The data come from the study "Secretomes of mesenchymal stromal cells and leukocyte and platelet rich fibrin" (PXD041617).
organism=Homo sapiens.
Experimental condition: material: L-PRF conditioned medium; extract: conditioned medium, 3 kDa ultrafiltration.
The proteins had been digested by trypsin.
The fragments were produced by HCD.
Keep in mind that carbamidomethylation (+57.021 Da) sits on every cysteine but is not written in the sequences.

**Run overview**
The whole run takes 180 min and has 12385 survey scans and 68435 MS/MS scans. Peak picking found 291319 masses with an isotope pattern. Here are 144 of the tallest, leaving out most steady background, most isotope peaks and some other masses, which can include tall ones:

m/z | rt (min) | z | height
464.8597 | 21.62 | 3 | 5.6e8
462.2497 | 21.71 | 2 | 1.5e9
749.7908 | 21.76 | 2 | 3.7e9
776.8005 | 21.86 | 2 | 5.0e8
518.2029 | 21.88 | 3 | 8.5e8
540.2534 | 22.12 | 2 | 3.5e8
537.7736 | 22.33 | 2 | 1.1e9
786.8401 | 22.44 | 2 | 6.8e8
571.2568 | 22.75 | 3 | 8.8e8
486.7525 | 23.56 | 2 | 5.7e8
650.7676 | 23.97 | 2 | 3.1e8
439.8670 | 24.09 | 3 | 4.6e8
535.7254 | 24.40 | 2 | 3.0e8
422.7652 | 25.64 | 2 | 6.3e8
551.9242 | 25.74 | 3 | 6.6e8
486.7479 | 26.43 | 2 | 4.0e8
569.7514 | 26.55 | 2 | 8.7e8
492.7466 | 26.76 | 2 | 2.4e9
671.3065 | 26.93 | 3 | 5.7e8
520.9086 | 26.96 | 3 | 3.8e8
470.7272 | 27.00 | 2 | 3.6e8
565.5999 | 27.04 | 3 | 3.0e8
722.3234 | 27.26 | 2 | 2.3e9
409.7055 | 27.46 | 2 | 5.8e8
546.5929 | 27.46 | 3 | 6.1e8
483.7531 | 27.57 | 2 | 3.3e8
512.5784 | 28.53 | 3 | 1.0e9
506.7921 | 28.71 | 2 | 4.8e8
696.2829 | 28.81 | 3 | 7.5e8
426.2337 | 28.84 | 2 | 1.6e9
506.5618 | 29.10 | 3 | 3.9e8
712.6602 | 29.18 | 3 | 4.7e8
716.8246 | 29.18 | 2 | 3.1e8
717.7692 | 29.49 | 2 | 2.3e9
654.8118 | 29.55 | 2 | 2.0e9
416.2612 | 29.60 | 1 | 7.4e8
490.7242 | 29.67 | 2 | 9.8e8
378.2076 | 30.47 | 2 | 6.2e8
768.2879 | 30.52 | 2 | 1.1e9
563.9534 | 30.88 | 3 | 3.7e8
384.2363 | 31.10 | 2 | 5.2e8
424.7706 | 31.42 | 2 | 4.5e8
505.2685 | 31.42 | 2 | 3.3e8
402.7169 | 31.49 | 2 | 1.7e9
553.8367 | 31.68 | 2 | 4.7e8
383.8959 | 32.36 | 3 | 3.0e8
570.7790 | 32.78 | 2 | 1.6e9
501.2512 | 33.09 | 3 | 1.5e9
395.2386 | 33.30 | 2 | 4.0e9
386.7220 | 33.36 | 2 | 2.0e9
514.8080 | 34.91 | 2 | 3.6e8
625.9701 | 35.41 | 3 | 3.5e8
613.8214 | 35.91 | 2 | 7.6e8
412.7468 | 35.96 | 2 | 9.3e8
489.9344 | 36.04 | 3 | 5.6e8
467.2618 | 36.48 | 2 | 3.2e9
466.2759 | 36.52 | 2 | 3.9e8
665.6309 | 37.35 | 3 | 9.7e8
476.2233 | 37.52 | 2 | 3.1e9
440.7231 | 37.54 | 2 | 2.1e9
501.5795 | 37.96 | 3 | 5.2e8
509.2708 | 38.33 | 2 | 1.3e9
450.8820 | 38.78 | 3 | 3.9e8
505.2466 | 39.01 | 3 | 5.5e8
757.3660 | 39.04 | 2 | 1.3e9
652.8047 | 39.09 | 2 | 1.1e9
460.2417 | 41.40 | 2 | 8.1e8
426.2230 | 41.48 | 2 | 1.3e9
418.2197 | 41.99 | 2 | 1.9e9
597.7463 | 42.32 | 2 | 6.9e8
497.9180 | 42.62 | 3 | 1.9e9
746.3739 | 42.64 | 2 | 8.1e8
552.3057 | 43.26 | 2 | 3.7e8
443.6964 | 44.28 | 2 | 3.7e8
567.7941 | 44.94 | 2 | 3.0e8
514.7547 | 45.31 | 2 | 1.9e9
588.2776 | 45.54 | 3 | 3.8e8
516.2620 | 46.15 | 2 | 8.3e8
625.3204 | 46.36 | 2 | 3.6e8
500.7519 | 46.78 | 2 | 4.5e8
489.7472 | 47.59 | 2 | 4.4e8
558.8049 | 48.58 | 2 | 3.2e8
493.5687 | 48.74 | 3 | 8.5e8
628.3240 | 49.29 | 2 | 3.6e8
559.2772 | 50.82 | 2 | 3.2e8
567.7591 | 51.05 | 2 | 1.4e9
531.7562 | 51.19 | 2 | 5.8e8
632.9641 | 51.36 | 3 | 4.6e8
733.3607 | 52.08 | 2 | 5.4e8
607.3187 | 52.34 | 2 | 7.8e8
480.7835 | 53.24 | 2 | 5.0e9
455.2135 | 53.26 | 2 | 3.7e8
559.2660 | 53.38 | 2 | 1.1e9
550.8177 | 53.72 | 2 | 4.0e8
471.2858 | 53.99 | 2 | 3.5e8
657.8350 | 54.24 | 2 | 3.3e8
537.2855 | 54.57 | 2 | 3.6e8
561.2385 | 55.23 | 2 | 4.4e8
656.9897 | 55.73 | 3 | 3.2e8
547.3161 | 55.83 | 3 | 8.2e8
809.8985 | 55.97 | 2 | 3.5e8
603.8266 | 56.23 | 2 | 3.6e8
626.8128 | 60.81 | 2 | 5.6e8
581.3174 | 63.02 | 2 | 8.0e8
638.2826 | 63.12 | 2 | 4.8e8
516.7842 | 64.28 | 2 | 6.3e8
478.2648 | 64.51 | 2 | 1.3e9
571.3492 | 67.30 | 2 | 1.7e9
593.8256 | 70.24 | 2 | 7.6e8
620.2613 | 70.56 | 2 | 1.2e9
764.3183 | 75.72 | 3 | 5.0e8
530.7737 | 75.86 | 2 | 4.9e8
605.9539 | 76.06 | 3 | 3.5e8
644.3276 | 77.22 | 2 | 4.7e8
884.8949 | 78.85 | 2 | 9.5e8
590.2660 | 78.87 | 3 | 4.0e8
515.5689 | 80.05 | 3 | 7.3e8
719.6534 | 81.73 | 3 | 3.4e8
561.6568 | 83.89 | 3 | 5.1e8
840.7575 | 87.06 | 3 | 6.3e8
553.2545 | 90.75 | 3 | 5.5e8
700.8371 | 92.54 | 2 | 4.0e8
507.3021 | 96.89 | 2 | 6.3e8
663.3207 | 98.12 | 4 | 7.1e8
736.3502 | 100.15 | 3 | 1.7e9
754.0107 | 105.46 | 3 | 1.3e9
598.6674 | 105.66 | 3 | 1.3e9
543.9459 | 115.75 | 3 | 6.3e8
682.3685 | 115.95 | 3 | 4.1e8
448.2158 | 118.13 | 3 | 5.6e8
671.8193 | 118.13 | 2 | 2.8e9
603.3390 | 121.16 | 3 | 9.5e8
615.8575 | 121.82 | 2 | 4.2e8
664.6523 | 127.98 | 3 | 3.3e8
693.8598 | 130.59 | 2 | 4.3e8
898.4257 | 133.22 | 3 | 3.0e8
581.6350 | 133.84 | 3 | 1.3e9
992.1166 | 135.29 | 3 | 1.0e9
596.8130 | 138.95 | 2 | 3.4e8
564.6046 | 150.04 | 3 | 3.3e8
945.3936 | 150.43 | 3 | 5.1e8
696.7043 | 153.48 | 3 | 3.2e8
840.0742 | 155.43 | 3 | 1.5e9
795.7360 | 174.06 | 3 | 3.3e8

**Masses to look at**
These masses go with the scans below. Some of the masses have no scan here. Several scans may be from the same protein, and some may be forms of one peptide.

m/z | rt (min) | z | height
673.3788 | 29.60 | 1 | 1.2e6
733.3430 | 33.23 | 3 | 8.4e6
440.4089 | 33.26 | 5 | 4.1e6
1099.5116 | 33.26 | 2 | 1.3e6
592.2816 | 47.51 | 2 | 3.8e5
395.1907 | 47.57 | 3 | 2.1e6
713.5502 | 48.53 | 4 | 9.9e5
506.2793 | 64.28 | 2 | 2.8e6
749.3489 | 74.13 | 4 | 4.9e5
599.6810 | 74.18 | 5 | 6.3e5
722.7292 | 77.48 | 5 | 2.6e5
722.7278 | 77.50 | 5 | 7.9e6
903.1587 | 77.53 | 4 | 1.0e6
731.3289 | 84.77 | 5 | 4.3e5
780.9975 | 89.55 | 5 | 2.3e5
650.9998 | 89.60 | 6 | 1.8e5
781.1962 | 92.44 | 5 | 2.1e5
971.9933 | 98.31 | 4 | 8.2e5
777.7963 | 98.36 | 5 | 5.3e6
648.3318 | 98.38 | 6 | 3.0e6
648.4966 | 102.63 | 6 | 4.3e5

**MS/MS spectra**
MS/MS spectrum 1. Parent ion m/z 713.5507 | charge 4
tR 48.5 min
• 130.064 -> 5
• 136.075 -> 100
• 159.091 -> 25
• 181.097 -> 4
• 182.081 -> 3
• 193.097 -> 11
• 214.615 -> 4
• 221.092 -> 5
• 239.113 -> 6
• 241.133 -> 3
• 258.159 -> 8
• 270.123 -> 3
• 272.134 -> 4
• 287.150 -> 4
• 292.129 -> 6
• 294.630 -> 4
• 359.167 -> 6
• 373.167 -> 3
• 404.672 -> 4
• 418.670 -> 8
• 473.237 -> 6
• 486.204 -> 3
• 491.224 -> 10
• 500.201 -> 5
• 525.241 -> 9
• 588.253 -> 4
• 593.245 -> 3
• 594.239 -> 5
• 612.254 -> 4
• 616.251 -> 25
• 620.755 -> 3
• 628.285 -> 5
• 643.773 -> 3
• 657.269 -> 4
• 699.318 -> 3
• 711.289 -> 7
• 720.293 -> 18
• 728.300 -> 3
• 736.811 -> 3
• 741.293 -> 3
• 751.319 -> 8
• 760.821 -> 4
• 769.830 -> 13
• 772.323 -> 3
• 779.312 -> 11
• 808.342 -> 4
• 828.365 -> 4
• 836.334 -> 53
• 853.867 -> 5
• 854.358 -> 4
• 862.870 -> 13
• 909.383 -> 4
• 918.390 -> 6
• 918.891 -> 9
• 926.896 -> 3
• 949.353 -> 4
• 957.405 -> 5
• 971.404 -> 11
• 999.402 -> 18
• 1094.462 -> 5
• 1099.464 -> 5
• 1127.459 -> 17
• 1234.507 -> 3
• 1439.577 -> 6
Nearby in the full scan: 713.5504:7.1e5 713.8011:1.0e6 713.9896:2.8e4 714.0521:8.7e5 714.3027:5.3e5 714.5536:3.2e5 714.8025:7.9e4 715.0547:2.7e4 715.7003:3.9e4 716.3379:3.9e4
Identified fragments: {"182.081": "y1 +Y", "491.224": "y4 +HTA", "628.285": "y5 +H", "699.318": "y6 +A", "828.365": "y7 +E", "957.405": "y8 +E", "1094.462": "y9 +H", "612.254": "y10^2 +E", "1439.577": "y12 +SE", "720.293": "y12^2", "769.830": "y13^2 +V", "862.870": "y14^2 +W", "926.896": "y15^2 +Q", "272.134": "b2 +DR", "359.167": "b3 +S", "616.251": "b5 +PC", "779.312": "b6 +Y", "836.334": "b7 +G", "418.670": "b7^2", "999.402": "b8 +Y", "500.201": "b8^2", "1127.459": "b9 +Q", "657.269": "b10^2 +W", "711.289": "y12-H2O^2", "760.821": "y13-H2O^2", "853.867": "y14-H2O^2", "918.390": "y15-NH3^2", "588.253": "a5", "751.319": "a6", "808.342": "a7", "971.404": "a8", "1099.464": "a9", "193.097": "int(YG-CO)", "221.092": "int(YG)", "239.113": "int(HT)", "292.129": "int(YQ)", "136.075": "imm. Y", "159.091": "imm. W", "918.891": "y15-NH3^2+i"}
Peptide call: DRSPCYGYQWVSEEHEEAHHTAY (0.99)

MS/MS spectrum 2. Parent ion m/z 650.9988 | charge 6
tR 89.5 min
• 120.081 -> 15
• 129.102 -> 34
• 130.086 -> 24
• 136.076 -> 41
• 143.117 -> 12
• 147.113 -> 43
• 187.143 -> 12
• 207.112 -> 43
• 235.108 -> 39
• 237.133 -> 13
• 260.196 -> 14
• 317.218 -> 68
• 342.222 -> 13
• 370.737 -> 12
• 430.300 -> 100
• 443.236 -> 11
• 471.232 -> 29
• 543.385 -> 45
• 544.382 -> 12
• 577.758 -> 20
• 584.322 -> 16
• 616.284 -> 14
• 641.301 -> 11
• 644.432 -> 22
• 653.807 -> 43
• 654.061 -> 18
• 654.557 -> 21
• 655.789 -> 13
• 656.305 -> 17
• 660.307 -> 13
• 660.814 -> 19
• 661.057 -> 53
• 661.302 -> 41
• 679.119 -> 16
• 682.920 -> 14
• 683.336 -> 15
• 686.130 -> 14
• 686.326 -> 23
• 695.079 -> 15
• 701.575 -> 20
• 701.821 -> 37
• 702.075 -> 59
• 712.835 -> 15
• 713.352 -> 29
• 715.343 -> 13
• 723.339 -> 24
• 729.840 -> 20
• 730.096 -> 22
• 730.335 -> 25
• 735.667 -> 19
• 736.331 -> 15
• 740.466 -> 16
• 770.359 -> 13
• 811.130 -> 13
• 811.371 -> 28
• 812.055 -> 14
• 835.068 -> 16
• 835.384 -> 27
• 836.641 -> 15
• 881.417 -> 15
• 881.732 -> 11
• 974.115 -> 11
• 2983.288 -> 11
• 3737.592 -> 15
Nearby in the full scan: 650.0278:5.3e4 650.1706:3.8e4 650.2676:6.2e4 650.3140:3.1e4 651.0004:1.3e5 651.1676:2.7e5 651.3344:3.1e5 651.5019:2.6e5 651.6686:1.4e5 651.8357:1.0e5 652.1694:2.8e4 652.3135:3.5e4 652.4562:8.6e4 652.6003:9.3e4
Identified fragments: {"147.113": "y1 +K", "260.196": "y2 +L", "317.218": "y3 +G", "430.300": "y4 +L", "543.385": "y5 +L", "644.432": "y6 +T", "235.108": "b2 +SF", "471.232": "b4 +VH", "584.322": "b5 +L", "713.352": "b6 +E", "655.789": "b11^2", "735.667": "b19^3", "811.371": "b21^3 +VQ", "129.102": "y1-H2O", "130.086": "y1-NH3", "342.222": "y7-H2O^2", "740.466": "y8-H2O", "370.737": "y8-H2O^2", "207.112": "a2", "443.236": "a4", "237.133": "int(VH)", "120.081": "imm. F", "136.076": "imm. Y"}
Peptide call: SFVHLEPM[+15.9949]SHELPCGHTQTVQAHYILNGGTLLGLK (0.90)

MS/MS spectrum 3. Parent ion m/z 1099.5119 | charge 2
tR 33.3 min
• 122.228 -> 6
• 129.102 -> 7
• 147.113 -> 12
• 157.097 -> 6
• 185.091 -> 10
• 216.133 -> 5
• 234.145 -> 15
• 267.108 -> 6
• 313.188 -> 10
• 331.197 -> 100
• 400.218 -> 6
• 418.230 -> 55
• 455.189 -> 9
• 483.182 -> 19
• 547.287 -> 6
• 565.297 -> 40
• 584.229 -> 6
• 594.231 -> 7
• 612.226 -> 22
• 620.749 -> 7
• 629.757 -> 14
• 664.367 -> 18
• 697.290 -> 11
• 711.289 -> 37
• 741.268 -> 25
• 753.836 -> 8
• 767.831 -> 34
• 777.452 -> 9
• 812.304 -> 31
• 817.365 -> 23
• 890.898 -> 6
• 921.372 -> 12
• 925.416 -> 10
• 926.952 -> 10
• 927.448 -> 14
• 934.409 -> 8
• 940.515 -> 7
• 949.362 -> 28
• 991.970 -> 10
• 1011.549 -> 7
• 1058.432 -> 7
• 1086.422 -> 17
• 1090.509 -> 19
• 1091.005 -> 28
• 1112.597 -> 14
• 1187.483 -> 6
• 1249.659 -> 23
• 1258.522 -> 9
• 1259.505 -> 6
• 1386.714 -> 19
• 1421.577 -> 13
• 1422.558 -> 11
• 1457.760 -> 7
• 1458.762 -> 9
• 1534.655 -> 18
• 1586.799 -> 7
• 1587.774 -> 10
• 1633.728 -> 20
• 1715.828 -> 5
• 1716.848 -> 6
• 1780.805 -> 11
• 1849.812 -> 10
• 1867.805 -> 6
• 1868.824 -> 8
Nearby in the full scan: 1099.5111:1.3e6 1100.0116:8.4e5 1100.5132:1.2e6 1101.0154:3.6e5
Identified fragments: {"147.113": "y1 +K", "234.145": "y2 +S", "331.197": "y3 +P", "418.230": "y4 +S", "565.297": "y5 +F", "664.367": "y6 +V", "777.452": "y7 +L", "940.515": "y8 +Y", "1011.549": "y9 +A", "1112.597": "y10 +T", "1249.659": "y11 +H", "1386.714": "y12 +H", "1457.760": "y13 +A", "1586.799": "y14 +E", "1715.828": "y15 +E", "926.952": "y16^2 +H", "483.182": "b4", "612.226": "b5 +E", "741.268": "b6 +E", "812.304": "b7 +A", "949.362": "b8 +H", "1086.422": "b9 +H", "629.757": "b11^2 +TA", "1421.577": "b12 +Y", "711.289": "b12^2", "1534.655": "b13 +L", "767.831": "b13^2", "1633.728": "b14 +V", "817.365": "b14^2", "1780.805": "b15 +F", "890.898": "b15^2", "934.409": "b16^2 +S", "129.102": "y1-H2O", "216.133": "y2-H2O", "313.188": "y3-H2O", "400.218": "y4-H2O", "547.287": "y5-H2O", "620.749": "b11-H2O^2", "1849.812": "b16-H2O", "925.416": "b16-H2O^2", "455.189": "a4", "584.229": "a5", "921.372": "a8", "1058.432": "a9", "1090.509": "parent-H2O^2", "1091.005": "parent-NH3^2", "157.097": "int(SP-CO)", "185.091": "int(SP)", "267.108": "int(EH)", "927.448": "y16^2+i", "1458.762": "y13+i"}
Peptide call: SEEHEEAHHTAYLVFSPSK (0.99)

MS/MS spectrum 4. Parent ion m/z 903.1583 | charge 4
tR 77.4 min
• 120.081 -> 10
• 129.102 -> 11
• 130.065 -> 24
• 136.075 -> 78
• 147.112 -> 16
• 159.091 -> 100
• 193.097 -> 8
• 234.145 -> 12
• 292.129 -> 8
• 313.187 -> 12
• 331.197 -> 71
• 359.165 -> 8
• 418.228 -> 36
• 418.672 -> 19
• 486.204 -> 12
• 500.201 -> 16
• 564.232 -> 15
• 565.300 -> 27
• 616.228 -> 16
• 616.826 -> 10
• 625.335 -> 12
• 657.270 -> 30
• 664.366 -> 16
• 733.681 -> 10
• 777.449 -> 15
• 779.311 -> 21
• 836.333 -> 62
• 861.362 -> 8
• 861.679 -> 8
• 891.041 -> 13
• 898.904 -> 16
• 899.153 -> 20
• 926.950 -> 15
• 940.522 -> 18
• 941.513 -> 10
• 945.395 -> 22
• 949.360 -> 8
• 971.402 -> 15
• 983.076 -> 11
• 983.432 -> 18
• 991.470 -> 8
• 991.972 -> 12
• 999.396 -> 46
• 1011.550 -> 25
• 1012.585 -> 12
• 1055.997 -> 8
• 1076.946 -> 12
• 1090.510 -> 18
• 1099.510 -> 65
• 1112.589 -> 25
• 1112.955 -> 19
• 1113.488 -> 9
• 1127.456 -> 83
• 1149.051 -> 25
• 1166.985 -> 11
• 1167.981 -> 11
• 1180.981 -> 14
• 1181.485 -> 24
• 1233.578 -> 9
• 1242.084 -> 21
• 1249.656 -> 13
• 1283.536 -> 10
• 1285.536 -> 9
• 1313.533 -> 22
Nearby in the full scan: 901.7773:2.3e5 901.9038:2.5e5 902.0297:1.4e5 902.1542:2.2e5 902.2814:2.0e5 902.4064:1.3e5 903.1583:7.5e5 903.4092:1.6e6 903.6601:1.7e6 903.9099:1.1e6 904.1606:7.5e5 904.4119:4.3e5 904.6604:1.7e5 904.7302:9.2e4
Relative to scan 1, this peptide measures about 758.43 Da heavier. Shared peaks include scan 1's b3, b6, b7, b7^2, b8, b8^2, b9 and b10^2. Shifted by that mass, divided by the ion's charge: that scan's y1 to 940.522 (y8 here), y4 to 1249.656 (y11 here), y10^2 to 991.470 (y17^2 here), y12^2 to 1099.510 (y19^2 here), y13^2 to 1149.051 (y20^2 here).
Identified fragments: {"147.112": "y1 +K", "234.145": "y2 +S", "331.197": "y3 +P", "418.228": "y4 +S", "565.300": "y5 +F", "664.366": "y6 +V", "777.449": "y7 +L", "940.522": "y8 +Y", "1011.550": "y9 +A", "1112.589": "y10 +T", "1249.656": "y11 +H", "625.335": "y11^2", "926.950": "y16^2", "991.470": "y17^2 +E", "1055.997": "y18^2 +E", "1099.510": "y19^2 +S", "1149.051": "y20^2 +V", "1242.084": "y21^2 +W", "1113.488": "y28^3", "359.165": "b3 +DRS", "779.311": "b6 +PCY", "836.333": "b7 +G", "418.672": "b7^2", "999.396": "b8 +Y", "500.201": "b8^2", "1127.456": "b9 +Q", "564.232": "b9^2", "1313.533": "b10 +W", "657.270": "b10^2", "1076.946": "b17^2", "1180.981": "b19^2 +AH", "129.102": "y1-H2O", "313.187": "y3-H2O", "616.826": "y11-NH3^2", "1090.510": "y19-H2O^2", "1233.578": "y21-NH3^2", "971.402": "a8", "1285.536": "a10", "898.904": "parent-NH3^4", "292.129": "int(YQ)", "120.081": "imm. F", "136.075": "imm. Y", "159.091": "imm. W", "899.153": "parent-NH3^4+i", "991.972": "y17^2+i", "1181.485": "b19^2+i"}
Peptide call: DRSPCYGYQWVSEEHEEAHHTAYLVFSPSK (0.99)

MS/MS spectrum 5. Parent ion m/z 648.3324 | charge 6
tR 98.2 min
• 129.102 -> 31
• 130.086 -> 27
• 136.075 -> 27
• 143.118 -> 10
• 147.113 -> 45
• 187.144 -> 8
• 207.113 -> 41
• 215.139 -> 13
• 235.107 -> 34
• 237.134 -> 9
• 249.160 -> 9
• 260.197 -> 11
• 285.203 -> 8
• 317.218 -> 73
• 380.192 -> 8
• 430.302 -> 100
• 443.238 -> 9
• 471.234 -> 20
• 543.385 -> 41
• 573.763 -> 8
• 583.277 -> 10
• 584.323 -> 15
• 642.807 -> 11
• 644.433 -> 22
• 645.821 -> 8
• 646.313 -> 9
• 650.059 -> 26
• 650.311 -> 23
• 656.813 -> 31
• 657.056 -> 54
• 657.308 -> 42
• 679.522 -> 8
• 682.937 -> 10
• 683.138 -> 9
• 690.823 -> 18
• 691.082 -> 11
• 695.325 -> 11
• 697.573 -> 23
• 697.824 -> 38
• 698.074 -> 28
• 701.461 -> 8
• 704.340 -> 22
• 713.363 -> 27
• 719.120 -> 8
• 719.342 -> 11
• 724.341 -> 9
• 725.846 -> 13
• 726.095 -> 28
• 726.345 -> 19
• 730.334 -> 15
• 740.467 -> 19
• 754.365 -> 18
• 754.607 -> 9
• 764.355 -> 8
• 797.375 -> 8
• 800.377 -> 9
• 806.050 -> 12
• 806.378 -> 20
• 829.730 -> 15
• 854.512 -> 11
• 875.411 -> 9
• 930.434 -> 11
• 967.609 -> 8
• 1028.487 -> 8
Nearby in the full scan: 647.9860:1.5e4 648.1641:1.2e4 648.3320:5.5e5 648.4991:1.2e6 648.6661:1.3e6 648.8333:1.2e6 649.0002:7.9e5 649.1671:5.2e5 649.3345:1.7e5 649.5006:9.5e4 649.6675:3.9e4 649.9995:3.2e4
Compared with scan 2, this peptide measures about 16.00 Da lighter. The peaks in common include that scan's b5, b6, y1, y2, y3, y4, y5 and y6. Moved by the same mass, divided by the ion's charge: scan 2's b19^3 to 730.334, b21^3 to 806.050.
Identified fragments: {"147.113": "y1 +K", "260.197": "y2 +L", "317.218": "y3 +G", "430.302": "y4 +L", "543.385": "y5 +L", "644.433": "y6 +T", "701.461": "y7 +G", "235.107": "b2 +SF", "471.234": "b4 +VH", "584.323": "b5 +L", "713.363": "b6 +E", "1028.487": "b9 +PMS", "583.277": "b10^2 +H", "704.340": "b12^2 +EL", "730.334": "b19^3", "806.050": "b21^3 +VQ", "829.730": "b22^3 +A", "875.411": "b23^3 +H", "129.102": "y1-H2O", "130.086": "y1-NH3", "740.467": "y8-H2O", "854.512": "y9-H2O", "207.113": "a2", "443.238": "a4", "187.144": "int(TL-CO)", "215.139": "int(TL)", "237.134": "int(VH)", "380.192": "int(HLE)", "136.075": "imm. Y", "806.378": "b21^3+i"}
Peptide call: SFVHLEPMSHELPCGHTQTVQAHYILNGGTLLGLK (0.99)

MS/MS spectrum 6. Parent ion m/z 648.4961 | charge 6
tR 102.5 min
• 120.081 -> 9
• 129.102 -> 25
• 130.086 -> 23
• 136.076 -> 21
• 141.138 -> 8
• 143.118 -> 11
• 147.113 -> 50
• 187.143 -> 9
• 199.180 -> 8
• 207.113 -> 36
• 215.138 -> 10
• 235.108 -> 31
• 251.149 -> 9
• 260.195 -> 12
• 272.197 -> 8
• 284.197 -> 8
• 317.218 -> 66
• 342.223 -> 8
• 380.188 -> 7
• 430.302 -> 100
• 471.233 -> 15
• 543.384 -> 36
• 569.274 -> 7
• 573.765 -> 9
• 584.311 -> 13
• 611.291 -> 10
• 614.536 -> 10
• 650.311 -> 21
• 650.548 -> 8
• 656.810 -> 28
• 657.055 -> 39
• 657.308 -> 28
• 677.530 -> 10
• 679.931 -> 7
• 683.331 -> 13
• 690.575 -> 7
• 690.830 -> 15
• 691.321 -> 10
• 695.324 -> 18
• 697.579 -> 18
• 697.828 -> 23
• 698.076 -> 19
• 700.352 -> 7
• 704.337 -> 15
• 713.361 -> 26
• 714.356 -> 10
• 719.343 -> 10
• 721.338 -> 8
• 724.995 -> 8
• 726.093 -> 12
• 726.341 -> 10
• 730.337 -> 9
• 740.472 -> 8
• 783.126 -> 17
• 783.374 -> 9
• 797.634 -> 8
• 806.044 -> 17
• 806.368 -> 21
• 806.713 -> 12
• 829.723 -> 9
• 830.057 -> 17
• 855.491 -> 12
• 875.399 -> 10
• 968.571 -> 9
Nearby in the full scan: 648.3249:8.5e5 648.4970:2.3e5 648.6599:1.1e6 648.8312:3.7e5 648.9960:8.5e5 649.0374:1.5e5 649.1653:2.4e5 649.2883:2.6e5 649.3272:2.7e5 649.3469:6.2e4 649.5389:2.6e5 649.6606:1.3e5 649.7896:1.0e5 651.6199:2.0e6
Identified fragments: {"147.113": "y1 +K", "260.195": "y2 +L", "317.218": "y3 +G", "430.302": "y4 +L", "543.384": "y5 +L", "272.197": "y5^2", "235.108": "b2 +SF", "471.233": "b4 +VH", "584.311": "b5 +L", "713.361": "b6 +E", "704.337": "b12^2", "730.337": "b19^3", "806.044": "b21^3 +VQ", "829.723": "b22^3 +A", "875.399": "b23^3 +H", "129.102": "y1-H2O", "130.086": "y1-NH3", "342.223": "y7-H2O^2", "740.472": "y8-H2O", "855.491": "y9-H2O", "968.571": "y10-H2O", "695.324": "b12-H2O^2", "207.113": "a2", "187.143": "int(TL-CO)", "215.138": "int(TL)", "251.149": "int(HL)", "284.197": "int(LLG)", "120.081": "imm. F", "136.076": "imm. Y", "830.057": "b22^3+i"}
Peptide call: SFVHLEPMSHELPCGHTQTVQAHYILN[+0.9840]GGTLLGLK (0.50); SFVHLEPMSHELPCGHTQ[+0.9840]TVQAHYILNGGTLLGLK (0.15); SFVHLEPMSHELPCGHTQTVQ[+0.9840]AHYILNGGTLLGLK (0.15); anything else (0.20)

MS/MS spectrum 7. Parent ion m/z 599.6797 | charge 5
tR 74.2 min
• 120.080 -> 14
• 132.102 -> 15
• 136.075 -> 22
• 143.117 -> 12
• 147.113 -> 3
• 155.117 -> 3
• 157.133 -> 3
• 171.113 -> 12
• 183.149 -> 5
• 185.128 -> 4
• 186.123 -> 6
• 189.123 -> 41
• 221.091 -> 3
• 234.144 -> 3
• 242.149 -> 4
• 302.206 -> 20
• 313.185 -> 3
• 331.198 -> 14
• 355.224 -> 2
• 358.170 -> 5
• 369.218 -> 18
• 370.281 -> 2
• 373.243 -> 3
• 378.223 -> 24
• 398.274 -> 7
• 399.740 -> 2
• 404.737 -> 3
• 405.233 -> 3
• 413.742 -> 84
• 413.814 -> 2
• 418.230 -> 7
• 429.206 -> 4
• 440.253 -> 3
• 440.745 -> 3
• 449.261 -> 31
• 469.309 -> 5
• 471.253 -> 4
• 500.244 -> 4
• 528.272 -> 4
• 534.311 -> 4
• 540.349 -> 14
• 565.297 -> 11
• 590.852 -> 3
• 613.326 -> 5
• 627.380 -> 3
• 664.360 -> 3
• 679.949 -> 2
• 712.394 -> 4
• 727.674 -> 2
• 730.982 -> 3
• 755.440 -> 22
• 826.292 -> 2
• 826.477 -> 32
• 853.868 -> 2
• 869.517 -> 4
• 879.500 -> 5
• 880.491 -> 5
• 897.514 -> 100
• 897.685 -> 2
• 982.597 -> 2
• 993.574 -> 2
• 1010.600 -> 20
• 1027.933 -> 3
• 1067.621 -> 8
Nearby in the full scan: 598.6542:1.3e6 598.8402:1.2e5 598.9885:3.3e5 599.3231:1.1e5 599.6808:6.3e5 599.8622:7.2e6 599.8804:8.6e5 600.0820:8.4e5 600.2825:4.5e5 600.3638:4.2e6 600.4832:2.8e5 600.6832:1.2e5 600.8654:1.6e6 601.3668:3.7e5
Against scan 4, this peptide measures about 615.24 Da lighter. Shared peaks include scan 4's y1, y2, y3, y4, y5 and y6. Moved by the same mass: that scan's b7 to 221.091 (b2 here).
Identified fragments: {"147.113": "y1 +K", "234.144": "y2 +S", "331.198": "y3 +P", "418.230": "y4 +S", "565.297": "y5 +F", "664.360": "y6 +V", "221.091": "b2 +YG", "1027.933": "b17^2", "313.185": "y3-H2O", "120.080": "imm. F", "136.075": "imm. Y"}
Peptide call: YGYQWVSEEHEEAHHTAYLVFSPSK (0.90)

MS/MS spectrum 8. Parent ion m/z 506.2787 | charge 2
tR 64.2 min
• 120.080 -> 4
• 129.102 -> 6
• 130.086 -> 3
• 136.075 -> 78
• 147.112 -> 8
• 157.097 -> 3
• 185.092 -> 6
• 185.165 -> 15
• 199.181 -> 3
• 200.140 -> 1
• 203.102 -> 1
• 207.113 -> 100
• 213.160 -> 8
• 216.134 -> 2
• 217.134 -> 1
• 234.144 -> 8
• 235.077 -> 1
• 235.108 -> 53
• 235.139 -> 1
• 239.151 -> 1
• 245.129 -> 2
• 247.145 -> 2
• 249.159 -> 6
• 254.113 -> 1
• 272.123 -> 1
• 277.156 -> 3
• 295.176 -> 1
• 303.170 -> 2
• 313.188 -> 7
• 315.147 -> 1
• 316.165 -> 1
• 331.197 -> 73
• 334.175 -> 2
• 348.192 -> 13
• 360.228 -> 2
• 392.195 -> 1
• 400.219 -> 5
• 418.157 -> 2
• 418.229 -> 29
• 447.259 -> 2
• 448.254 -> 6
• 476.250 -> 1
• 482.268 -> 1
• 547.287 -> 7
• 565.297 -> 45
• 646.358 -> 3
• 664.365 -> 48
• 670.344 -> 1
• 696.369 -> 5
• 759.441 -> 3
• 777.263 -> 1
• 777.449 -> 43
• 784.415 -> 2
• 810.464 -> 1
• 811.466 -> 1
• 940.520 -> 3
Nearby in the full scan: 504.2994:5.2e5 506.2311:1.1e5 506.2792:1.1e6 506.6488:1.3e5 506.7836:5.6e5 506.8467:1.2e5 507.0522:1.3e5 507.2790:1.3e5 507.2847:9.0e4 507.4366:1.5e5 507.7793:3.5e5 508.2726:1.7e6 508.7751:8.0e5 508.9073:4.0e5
Relative to scan 3, this peptide measures about 1186.47 Da lighter. The peaks in common include scan 3's y1, y2, y3, y4, y5, y6, y7 and y8. Moved by the same mass: scan 3's b12 to 235.108 (b2 here), b13 to 348.192 (b3 here), b14 to 447.259 (b4 here).
Identified fragments: {"147.112": "y1 +K", "234.144": "y2 +S", "331.197": "y3 +P", "418.229": "y4 +S", "565.297": "y5 +F", "664.365": "y6 +V", "777.449": "y7 +L", "940.520": "y8 +Y", "235.108": "b2 +AY", "348.192": "b3 +L", "447.259": "b4 +V", "129.102": "y1-H2O", "130.086": "y1-NH3", "216.134": "y2-H2O", "313.188": "y3-H2O", "400.219": "y4-H2O", "547.287": "y5-H2O", "646.358": "y6-H2O", "759.441": "y7-H2O", "207.113": "a2", "157.097": "int(SP-CO)", "185.092": "int(SP)", "185.165": "int(LV-CO)", "213.160": "int(LV)", "247.145": "int(VF)", "249.159": "int(YL-CO)", "254.113": "int(SPS-H2O)", "272.123": "int(SPS)", "277.156": "int(YL)", "316.165": "int(VFS-H2O)", "334.175": "int(VFS)", "360.228": "int(LVF)", "120.080": "imm. F", "136.075": "imm. Y"}
Peptide call: AYLVFSPSK (0.99)

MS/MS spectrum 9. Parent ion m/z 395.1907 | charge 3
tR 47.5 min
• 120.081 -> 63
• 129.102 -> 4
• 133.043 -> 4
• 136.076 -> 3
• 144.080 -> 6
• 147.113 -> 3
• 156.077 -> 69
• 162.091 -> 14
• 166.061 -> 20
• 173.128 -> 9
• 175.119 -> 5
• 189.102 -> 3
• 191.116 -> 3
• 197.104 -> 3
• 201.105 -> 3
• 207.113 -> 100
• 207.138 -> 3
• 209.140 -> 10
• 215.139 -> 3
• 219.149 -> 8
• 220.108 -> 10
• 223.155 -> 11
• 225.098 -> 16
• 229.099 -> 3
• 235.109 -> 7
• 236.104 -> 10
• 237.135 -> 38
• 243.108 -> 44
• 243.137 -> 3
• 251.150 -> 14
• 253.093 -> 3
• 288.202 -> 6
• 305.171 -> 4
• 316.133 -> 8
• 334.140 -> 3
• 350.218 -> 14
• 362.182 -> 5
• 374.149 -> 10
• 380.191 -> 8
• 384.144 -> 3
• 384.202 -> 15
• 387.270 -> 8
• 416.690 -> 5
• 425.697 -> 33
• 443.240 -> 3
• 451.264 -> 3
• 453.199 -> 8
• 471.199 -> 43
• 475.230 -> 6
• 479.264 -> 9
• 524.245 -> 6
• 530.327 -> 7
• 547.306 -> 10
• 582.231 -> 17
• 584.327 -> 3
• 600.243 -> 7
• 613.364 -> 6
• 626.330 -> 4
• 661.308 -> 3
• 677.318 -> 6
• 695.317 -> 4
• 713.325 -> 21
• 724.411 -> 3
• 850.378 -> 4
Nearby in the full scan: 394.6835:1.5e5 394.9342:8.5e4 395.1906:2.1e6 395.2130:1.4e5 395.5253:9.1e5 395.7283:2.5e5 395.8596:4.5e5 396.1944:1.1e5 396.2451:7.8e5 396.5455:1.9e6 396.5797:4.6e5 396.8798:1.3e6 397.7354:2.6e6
Identified fragments: {"156.077": "y1 +H", "243.108": "y2 +S", "374.149": "y3 +M", "471.199": "y4 +P", "236.104": "y4^2", "600.243": "y5 +E", "713.325": "y6 +L", "850.378": "y7 +H", "425.697": "y7^2", "475.230": "y8^2 +V", "235.109": "b2 +SF", "225.098": "y2-H2O", "582.231": "y5-H2O", "695.317": "y6-H2O", "416.690": "y7-H2O^2", "207.113": "a2", "201.105": "int(PM-CO)", "209.140": "int(VH-CO)", "223.155": "int(HL-CO)", "229.099": "int(PM)", "237.135": "int(VH)", "251.150": "int(HL)", "316.133": "int(PMS)", "350.218": "int(VHL)", "362.182": "int(HLE-H2O)", "380.191": "int(HLE)", "384.202": "int(FVH)", "479.264": "int(VHLE)", "120.081": "imm. F"}
Peptide call: SFVHLEPMSH (0.99)

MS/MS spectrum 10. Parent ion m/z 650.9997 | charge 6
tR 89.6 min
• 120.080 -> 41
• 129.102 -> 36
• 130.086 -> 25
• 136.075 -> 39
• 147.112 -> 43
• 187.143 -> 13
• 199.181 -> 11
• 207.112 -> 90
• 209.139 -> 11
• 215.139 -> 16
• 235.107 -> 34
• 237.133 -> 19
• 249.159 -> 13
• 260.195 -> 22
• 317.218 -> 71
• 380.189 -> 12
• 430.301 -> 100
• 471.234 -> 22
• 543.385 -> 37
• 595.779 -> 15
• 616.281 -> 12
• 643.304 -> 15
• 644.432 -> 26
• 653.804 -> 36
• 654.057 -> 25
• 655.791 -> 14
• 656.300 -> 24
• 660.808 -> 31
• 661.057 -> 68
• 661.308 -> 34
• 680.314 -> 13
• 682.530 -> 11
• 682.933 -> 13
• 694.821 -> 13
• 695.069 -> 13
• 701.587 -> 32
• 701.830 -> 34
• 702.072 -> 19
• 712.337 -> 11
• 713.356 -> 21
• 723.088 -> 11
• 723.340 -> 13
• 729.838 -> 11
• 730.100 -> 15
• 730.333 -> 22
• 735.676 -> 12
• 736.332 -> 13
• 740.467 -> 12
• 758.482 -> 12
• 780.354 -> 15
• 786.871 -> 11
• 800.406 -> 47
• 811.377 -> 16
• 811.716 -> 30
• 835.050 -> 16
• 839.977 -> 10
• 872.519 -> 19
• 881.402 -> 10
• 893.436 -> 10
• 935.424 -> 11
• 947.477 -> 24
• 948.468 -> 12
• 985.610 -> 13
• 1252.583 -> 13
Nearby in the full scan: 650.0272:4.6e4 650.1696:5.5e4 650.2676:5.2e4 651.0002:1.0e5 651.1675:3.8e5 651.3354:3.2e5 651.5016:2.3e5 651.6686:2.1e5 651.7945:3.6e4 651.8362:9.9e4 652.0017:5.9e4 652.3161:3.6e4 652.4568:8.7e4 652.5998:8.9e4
Same precursor as scan 2 and at about the same time. Recurring here: that scan's b19^3, b21^3, y1, y2, y3, y4, y5 and y6.
Identified fragments: {"147.112": "y1 +K", "260.195": "y2 +L", "317.218": "y3 +G", "430.301": "y4 +L", "543.385": "y5 +L", "644.432": "y6 +T", "758.482": "y8 +GG", "872.519": "y9 +N", "985.610": "y10 +L", "235.107": "b2 +SF", "471.234": "b4 +VH", "713.356": "b6 +LE", "655.791": "b11^2", "712.337": "b12^2 +L", "735.676": "b19^3", "811.377": "b21^3 +VQ", "835.050": "b22^3 +A", "129.102": "y1-H2O", "130.086": "y1-NH3", "740.467": "y8-H2O", "839.977": "y16-H2O^2", "207.112": "a2", "187.143": "int(TL-CO)", "209.139": "int(VH-CO)", "215.139": "int(TL)", "237.133": "int(VH)", "380.189": "int(HLE)", "120.080": "imm. F", "136.075": "imm. Y", "811.716": "b21^3+i"}
Peptide call: SFVHLEPM[+15.9949]SHELPCGHTQTVQAHYILNGGTLLGLK (0.98)

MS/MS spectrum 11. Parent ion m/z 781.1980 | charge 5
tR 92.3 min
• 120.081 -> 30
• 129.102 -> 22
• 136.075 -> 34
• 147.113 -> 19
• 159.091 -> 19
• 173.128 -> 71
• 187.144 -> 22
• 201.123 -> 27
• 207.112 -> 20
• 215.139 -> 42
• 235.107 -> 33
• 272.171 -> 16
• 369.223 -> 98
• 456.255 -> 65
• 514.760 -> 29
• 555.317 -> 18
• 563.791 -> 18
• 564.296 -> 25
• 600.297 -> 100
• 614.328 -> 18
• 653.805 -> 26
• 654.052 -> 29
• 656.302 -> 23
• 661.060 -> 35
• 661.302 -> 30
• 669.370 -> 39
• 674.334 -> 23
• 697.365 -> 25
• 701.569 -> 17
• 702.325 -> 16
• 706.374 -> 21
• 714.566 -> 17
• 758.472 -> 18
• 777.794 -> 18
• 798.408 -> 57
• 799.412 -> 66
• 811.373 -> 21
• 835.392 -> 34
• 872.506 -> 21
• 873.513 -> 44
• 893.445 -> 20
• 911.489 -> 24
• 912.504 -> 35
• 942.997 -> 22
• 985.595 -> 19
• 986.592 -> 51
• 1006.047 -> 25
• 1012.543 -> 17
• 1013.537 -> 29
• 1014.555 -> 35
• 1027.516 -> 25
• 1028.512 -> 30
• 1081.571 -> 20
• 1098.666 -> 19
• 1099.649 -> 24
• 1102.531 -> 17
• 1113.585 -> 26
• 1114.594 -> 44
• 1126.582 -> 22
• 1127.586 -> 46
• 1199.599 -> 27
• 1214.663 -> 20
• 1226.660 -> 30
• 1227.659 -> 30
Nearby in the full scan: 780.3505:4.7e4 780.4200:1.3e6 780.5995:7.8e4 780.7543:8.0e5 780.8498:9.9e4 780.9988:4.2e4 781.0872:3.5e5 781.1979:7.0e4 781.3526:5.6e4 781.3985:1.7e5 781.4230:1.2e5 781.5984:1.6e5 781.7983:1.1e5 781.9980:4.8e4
Identified fragments: {"147.113": "y1 +K", "758.472": "y8", "872.506": "y9 +N", "985.595": "y10 +L", "235.107": "b2 +SF", "811.373": "b21^3", "129.102": "y1-H2O", "893.445": "b8-CH4SO", "207.112": "a2", "120.081": "imm. F", "136.075": "imm. Y", "873.513": "y9+i", "986.592": "y10+i"}
Peptide call: SFVHLEPM[+15.9949]SHELPCGHTQTVQAHYILNGGTLLGLK picked at isotope +1 (0.45); SFVHLEPM[+15.9949]SHELPCGHTQTVQAHYILN[+0.9840]GGTLLGLK (0.10); anything else (0.45)

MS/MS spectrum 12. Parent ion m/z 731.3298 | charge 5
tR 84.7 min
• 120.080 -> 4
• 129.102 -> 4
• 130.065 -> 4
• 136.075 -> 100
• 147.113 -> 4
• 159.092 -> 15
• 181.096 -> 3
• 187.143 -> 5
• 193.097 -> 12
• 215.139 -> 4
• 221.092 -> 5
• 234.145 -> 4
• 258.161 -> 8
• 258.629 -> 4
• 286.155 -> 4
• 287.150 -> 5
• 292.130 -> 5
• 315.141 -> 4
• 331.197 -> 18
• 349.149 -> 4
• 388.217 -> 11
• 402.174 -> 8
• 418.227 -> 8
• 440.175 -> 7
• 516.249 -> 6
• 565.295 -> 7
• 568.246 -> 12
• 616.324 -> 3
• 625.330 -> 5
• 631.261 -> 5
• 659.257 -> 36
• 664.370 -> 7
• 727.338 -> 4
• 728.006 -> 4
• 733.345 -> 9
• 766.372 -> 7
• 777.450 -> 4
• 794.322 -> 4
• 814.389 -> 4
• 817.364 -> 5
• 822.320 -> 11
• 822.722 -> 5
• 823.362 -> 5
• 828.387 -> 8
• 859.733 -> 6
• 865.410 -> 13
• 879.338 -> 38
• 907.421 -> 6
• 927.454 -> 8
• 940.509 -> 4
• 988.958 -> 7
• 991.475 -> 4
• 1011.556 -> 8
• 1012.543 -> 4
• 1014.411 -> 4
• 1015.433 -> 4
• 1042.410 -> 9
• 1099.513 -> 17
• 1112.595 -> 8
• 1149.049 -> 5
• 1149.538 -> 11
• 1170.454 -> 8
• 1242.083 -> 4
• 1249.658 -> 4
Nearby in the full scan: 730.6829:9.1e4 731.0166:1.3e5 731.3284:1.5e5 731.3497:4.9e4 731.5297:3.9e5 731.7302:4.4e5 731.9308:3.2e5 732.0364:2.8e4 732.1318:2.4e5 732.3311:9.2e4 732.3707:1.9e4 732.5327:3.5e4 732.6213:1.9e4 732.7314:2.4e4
Compared with scan 4, the neutral mass is about 43.01 Da heavier. Shared peaks include scan 4's y9, y10, y11, y11^2, y17^2, y19^2, y20^2 and y21^2. Shifted by that mass, divided by the ion's charge: scan 4's b3 to 402.174, b6 to 822.320, b7 to 879.338, b7^2 to 440.175, b8 to 1042.410.
Identified fragments: {"147.113": "y1 +K", "234.145": "y2 +S", "331.197": "y3 +P", "418.227": "y4 +S", "565.295": "y5 +F", "664.370": "y6 +V", "777.450": "y7 +L", "940.509": "y8 +Y", "1011.556": "y9 +A", "1112.595": "y10 +T", "1249.658": "y11 +H", "625.330": "y11^2", "991.475": "y17^2", "1099.513": "y19^2 +SE", "733.345": "y19^3", "1149.049": "y20^2 +V", "766.372": "y20^3", "1242.083": "y21^2 +W", "828.387": "y21^3", "315.141": "b2 +[+43.0058]-DR", "402.174": "b3 +S", "659.257": "b5 +PC", "822.320": "b6 +Y", "879.338": "b7 +G", "440.175": "b7^2", "1042.410": "b8 +Y", "1170.454": "b9 +Q", "129.102": "y1-H2O", "616.324": "y11-H2O^2", "287.150": "a2", "631.261": "a5", "794.322": "a6", "1014.411": "a8", "193.097": "int(YG-CO)", "221.092": "int(YG)", "258.161": "int(WV-CO)", "286.155": "int(WV)", "292.130": "int(YQ)", "349.149": "int(GYQ)", "120.080": "imm. F", "136.075": "imm. Y", "159.092": "imm. W"}
Peptide call: [+43.0058]-DRSPCYGYQWVSEEHEEAHHTAYLVFSPSK (0.90)

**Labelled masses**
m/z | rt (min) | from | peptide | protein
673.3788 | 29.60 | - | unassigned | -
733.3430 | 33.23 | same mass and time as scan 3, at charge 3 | SEEHEEAHHTAYLVFSPSK | A2M
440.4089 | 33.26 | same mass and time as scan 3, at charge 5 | SEEHEEAHHTAYLVFSPSK | A2M
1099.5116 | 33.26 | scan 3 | SEEHEEAHHTAYLVFSPSK | A2M
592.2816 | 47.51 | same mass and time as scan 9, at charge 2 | SFVHLEPMSH | A2M
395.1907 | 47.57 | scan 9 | SFVHLEPMSH | A2M
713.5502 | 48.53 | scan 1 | DRSPCYGYQWVSEEHEEAHHTAY | A2M
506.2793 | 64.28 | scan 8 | AYLVFSPSK | A2M
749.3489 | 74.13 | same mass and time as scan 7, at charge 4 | YGYQWVSEEHEEAHHTAYLVFSPSK | A2M
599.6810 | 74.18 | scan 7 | YGYQWVSEEHEEAHHTAYLVFSPSK | A2M
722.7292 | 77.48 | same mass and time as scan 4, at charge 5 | DRSPCYGYQWVSEEHEEAHHTAYLVFSPSK | A2M
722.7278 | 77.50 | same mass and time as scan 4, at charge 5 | DRSPCYGYQWVSEEHEEAHHTAYLVFSPSK | A2M
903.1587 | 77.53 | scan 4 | DRSPCYGYQWVSEEHEEAHHTAYLVFSPSK | A2M
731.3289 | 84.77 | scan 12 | [+43.0058]-DRSPCYGYQWVSEEHEEAHHTAYLVFSPSK | A2M
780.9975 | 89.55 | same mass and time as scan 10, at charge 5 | SFVHLEPM[+15.9949]SHELPCGHTQTVQAHYILNGGTLLGLK | A2M
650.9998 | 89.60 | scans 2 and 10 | SFVHLEPM[+15.9949]SHELPCGHTQTVQAHYILNGGTLLGLK | A2M
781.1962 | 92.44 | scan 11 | SFVHLEPM[+15.9949]SHELPCGHTQTVQAHYILNGGTLLGLK picked at isotope +1 (only a guess) | A2M, if the peptide is right
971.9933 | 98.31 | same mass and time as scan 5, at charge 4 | SFVHLEPMSHELPCGHTQTVQAHYILNGGTLLGLK | A2M
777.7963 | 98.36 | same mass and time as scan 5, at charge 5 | SFVHLEPMSHELPCGHTQTVQAHYILNGGTLLGLK | A2M
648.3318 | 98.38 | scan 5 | SFVHLEPMSHELPCGHTQTVQAHYILNGGTLLGLK | A2M
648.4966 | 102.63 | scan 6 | SFVHLEPMSHELPCGHTQTVQAHYILN[+0.9840]GGTLLGLK (site uncertain) | A2M

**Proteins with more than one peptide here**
- Scans 1, 2, 3, 4, 5, 6, 7, 8, 9, 10 and 12: 7 peptides of Alpha-2-macroglobulin (A2M, P01023). These scans cover residues 427-491 of its 1474 residues. Scan 11 may belong here too.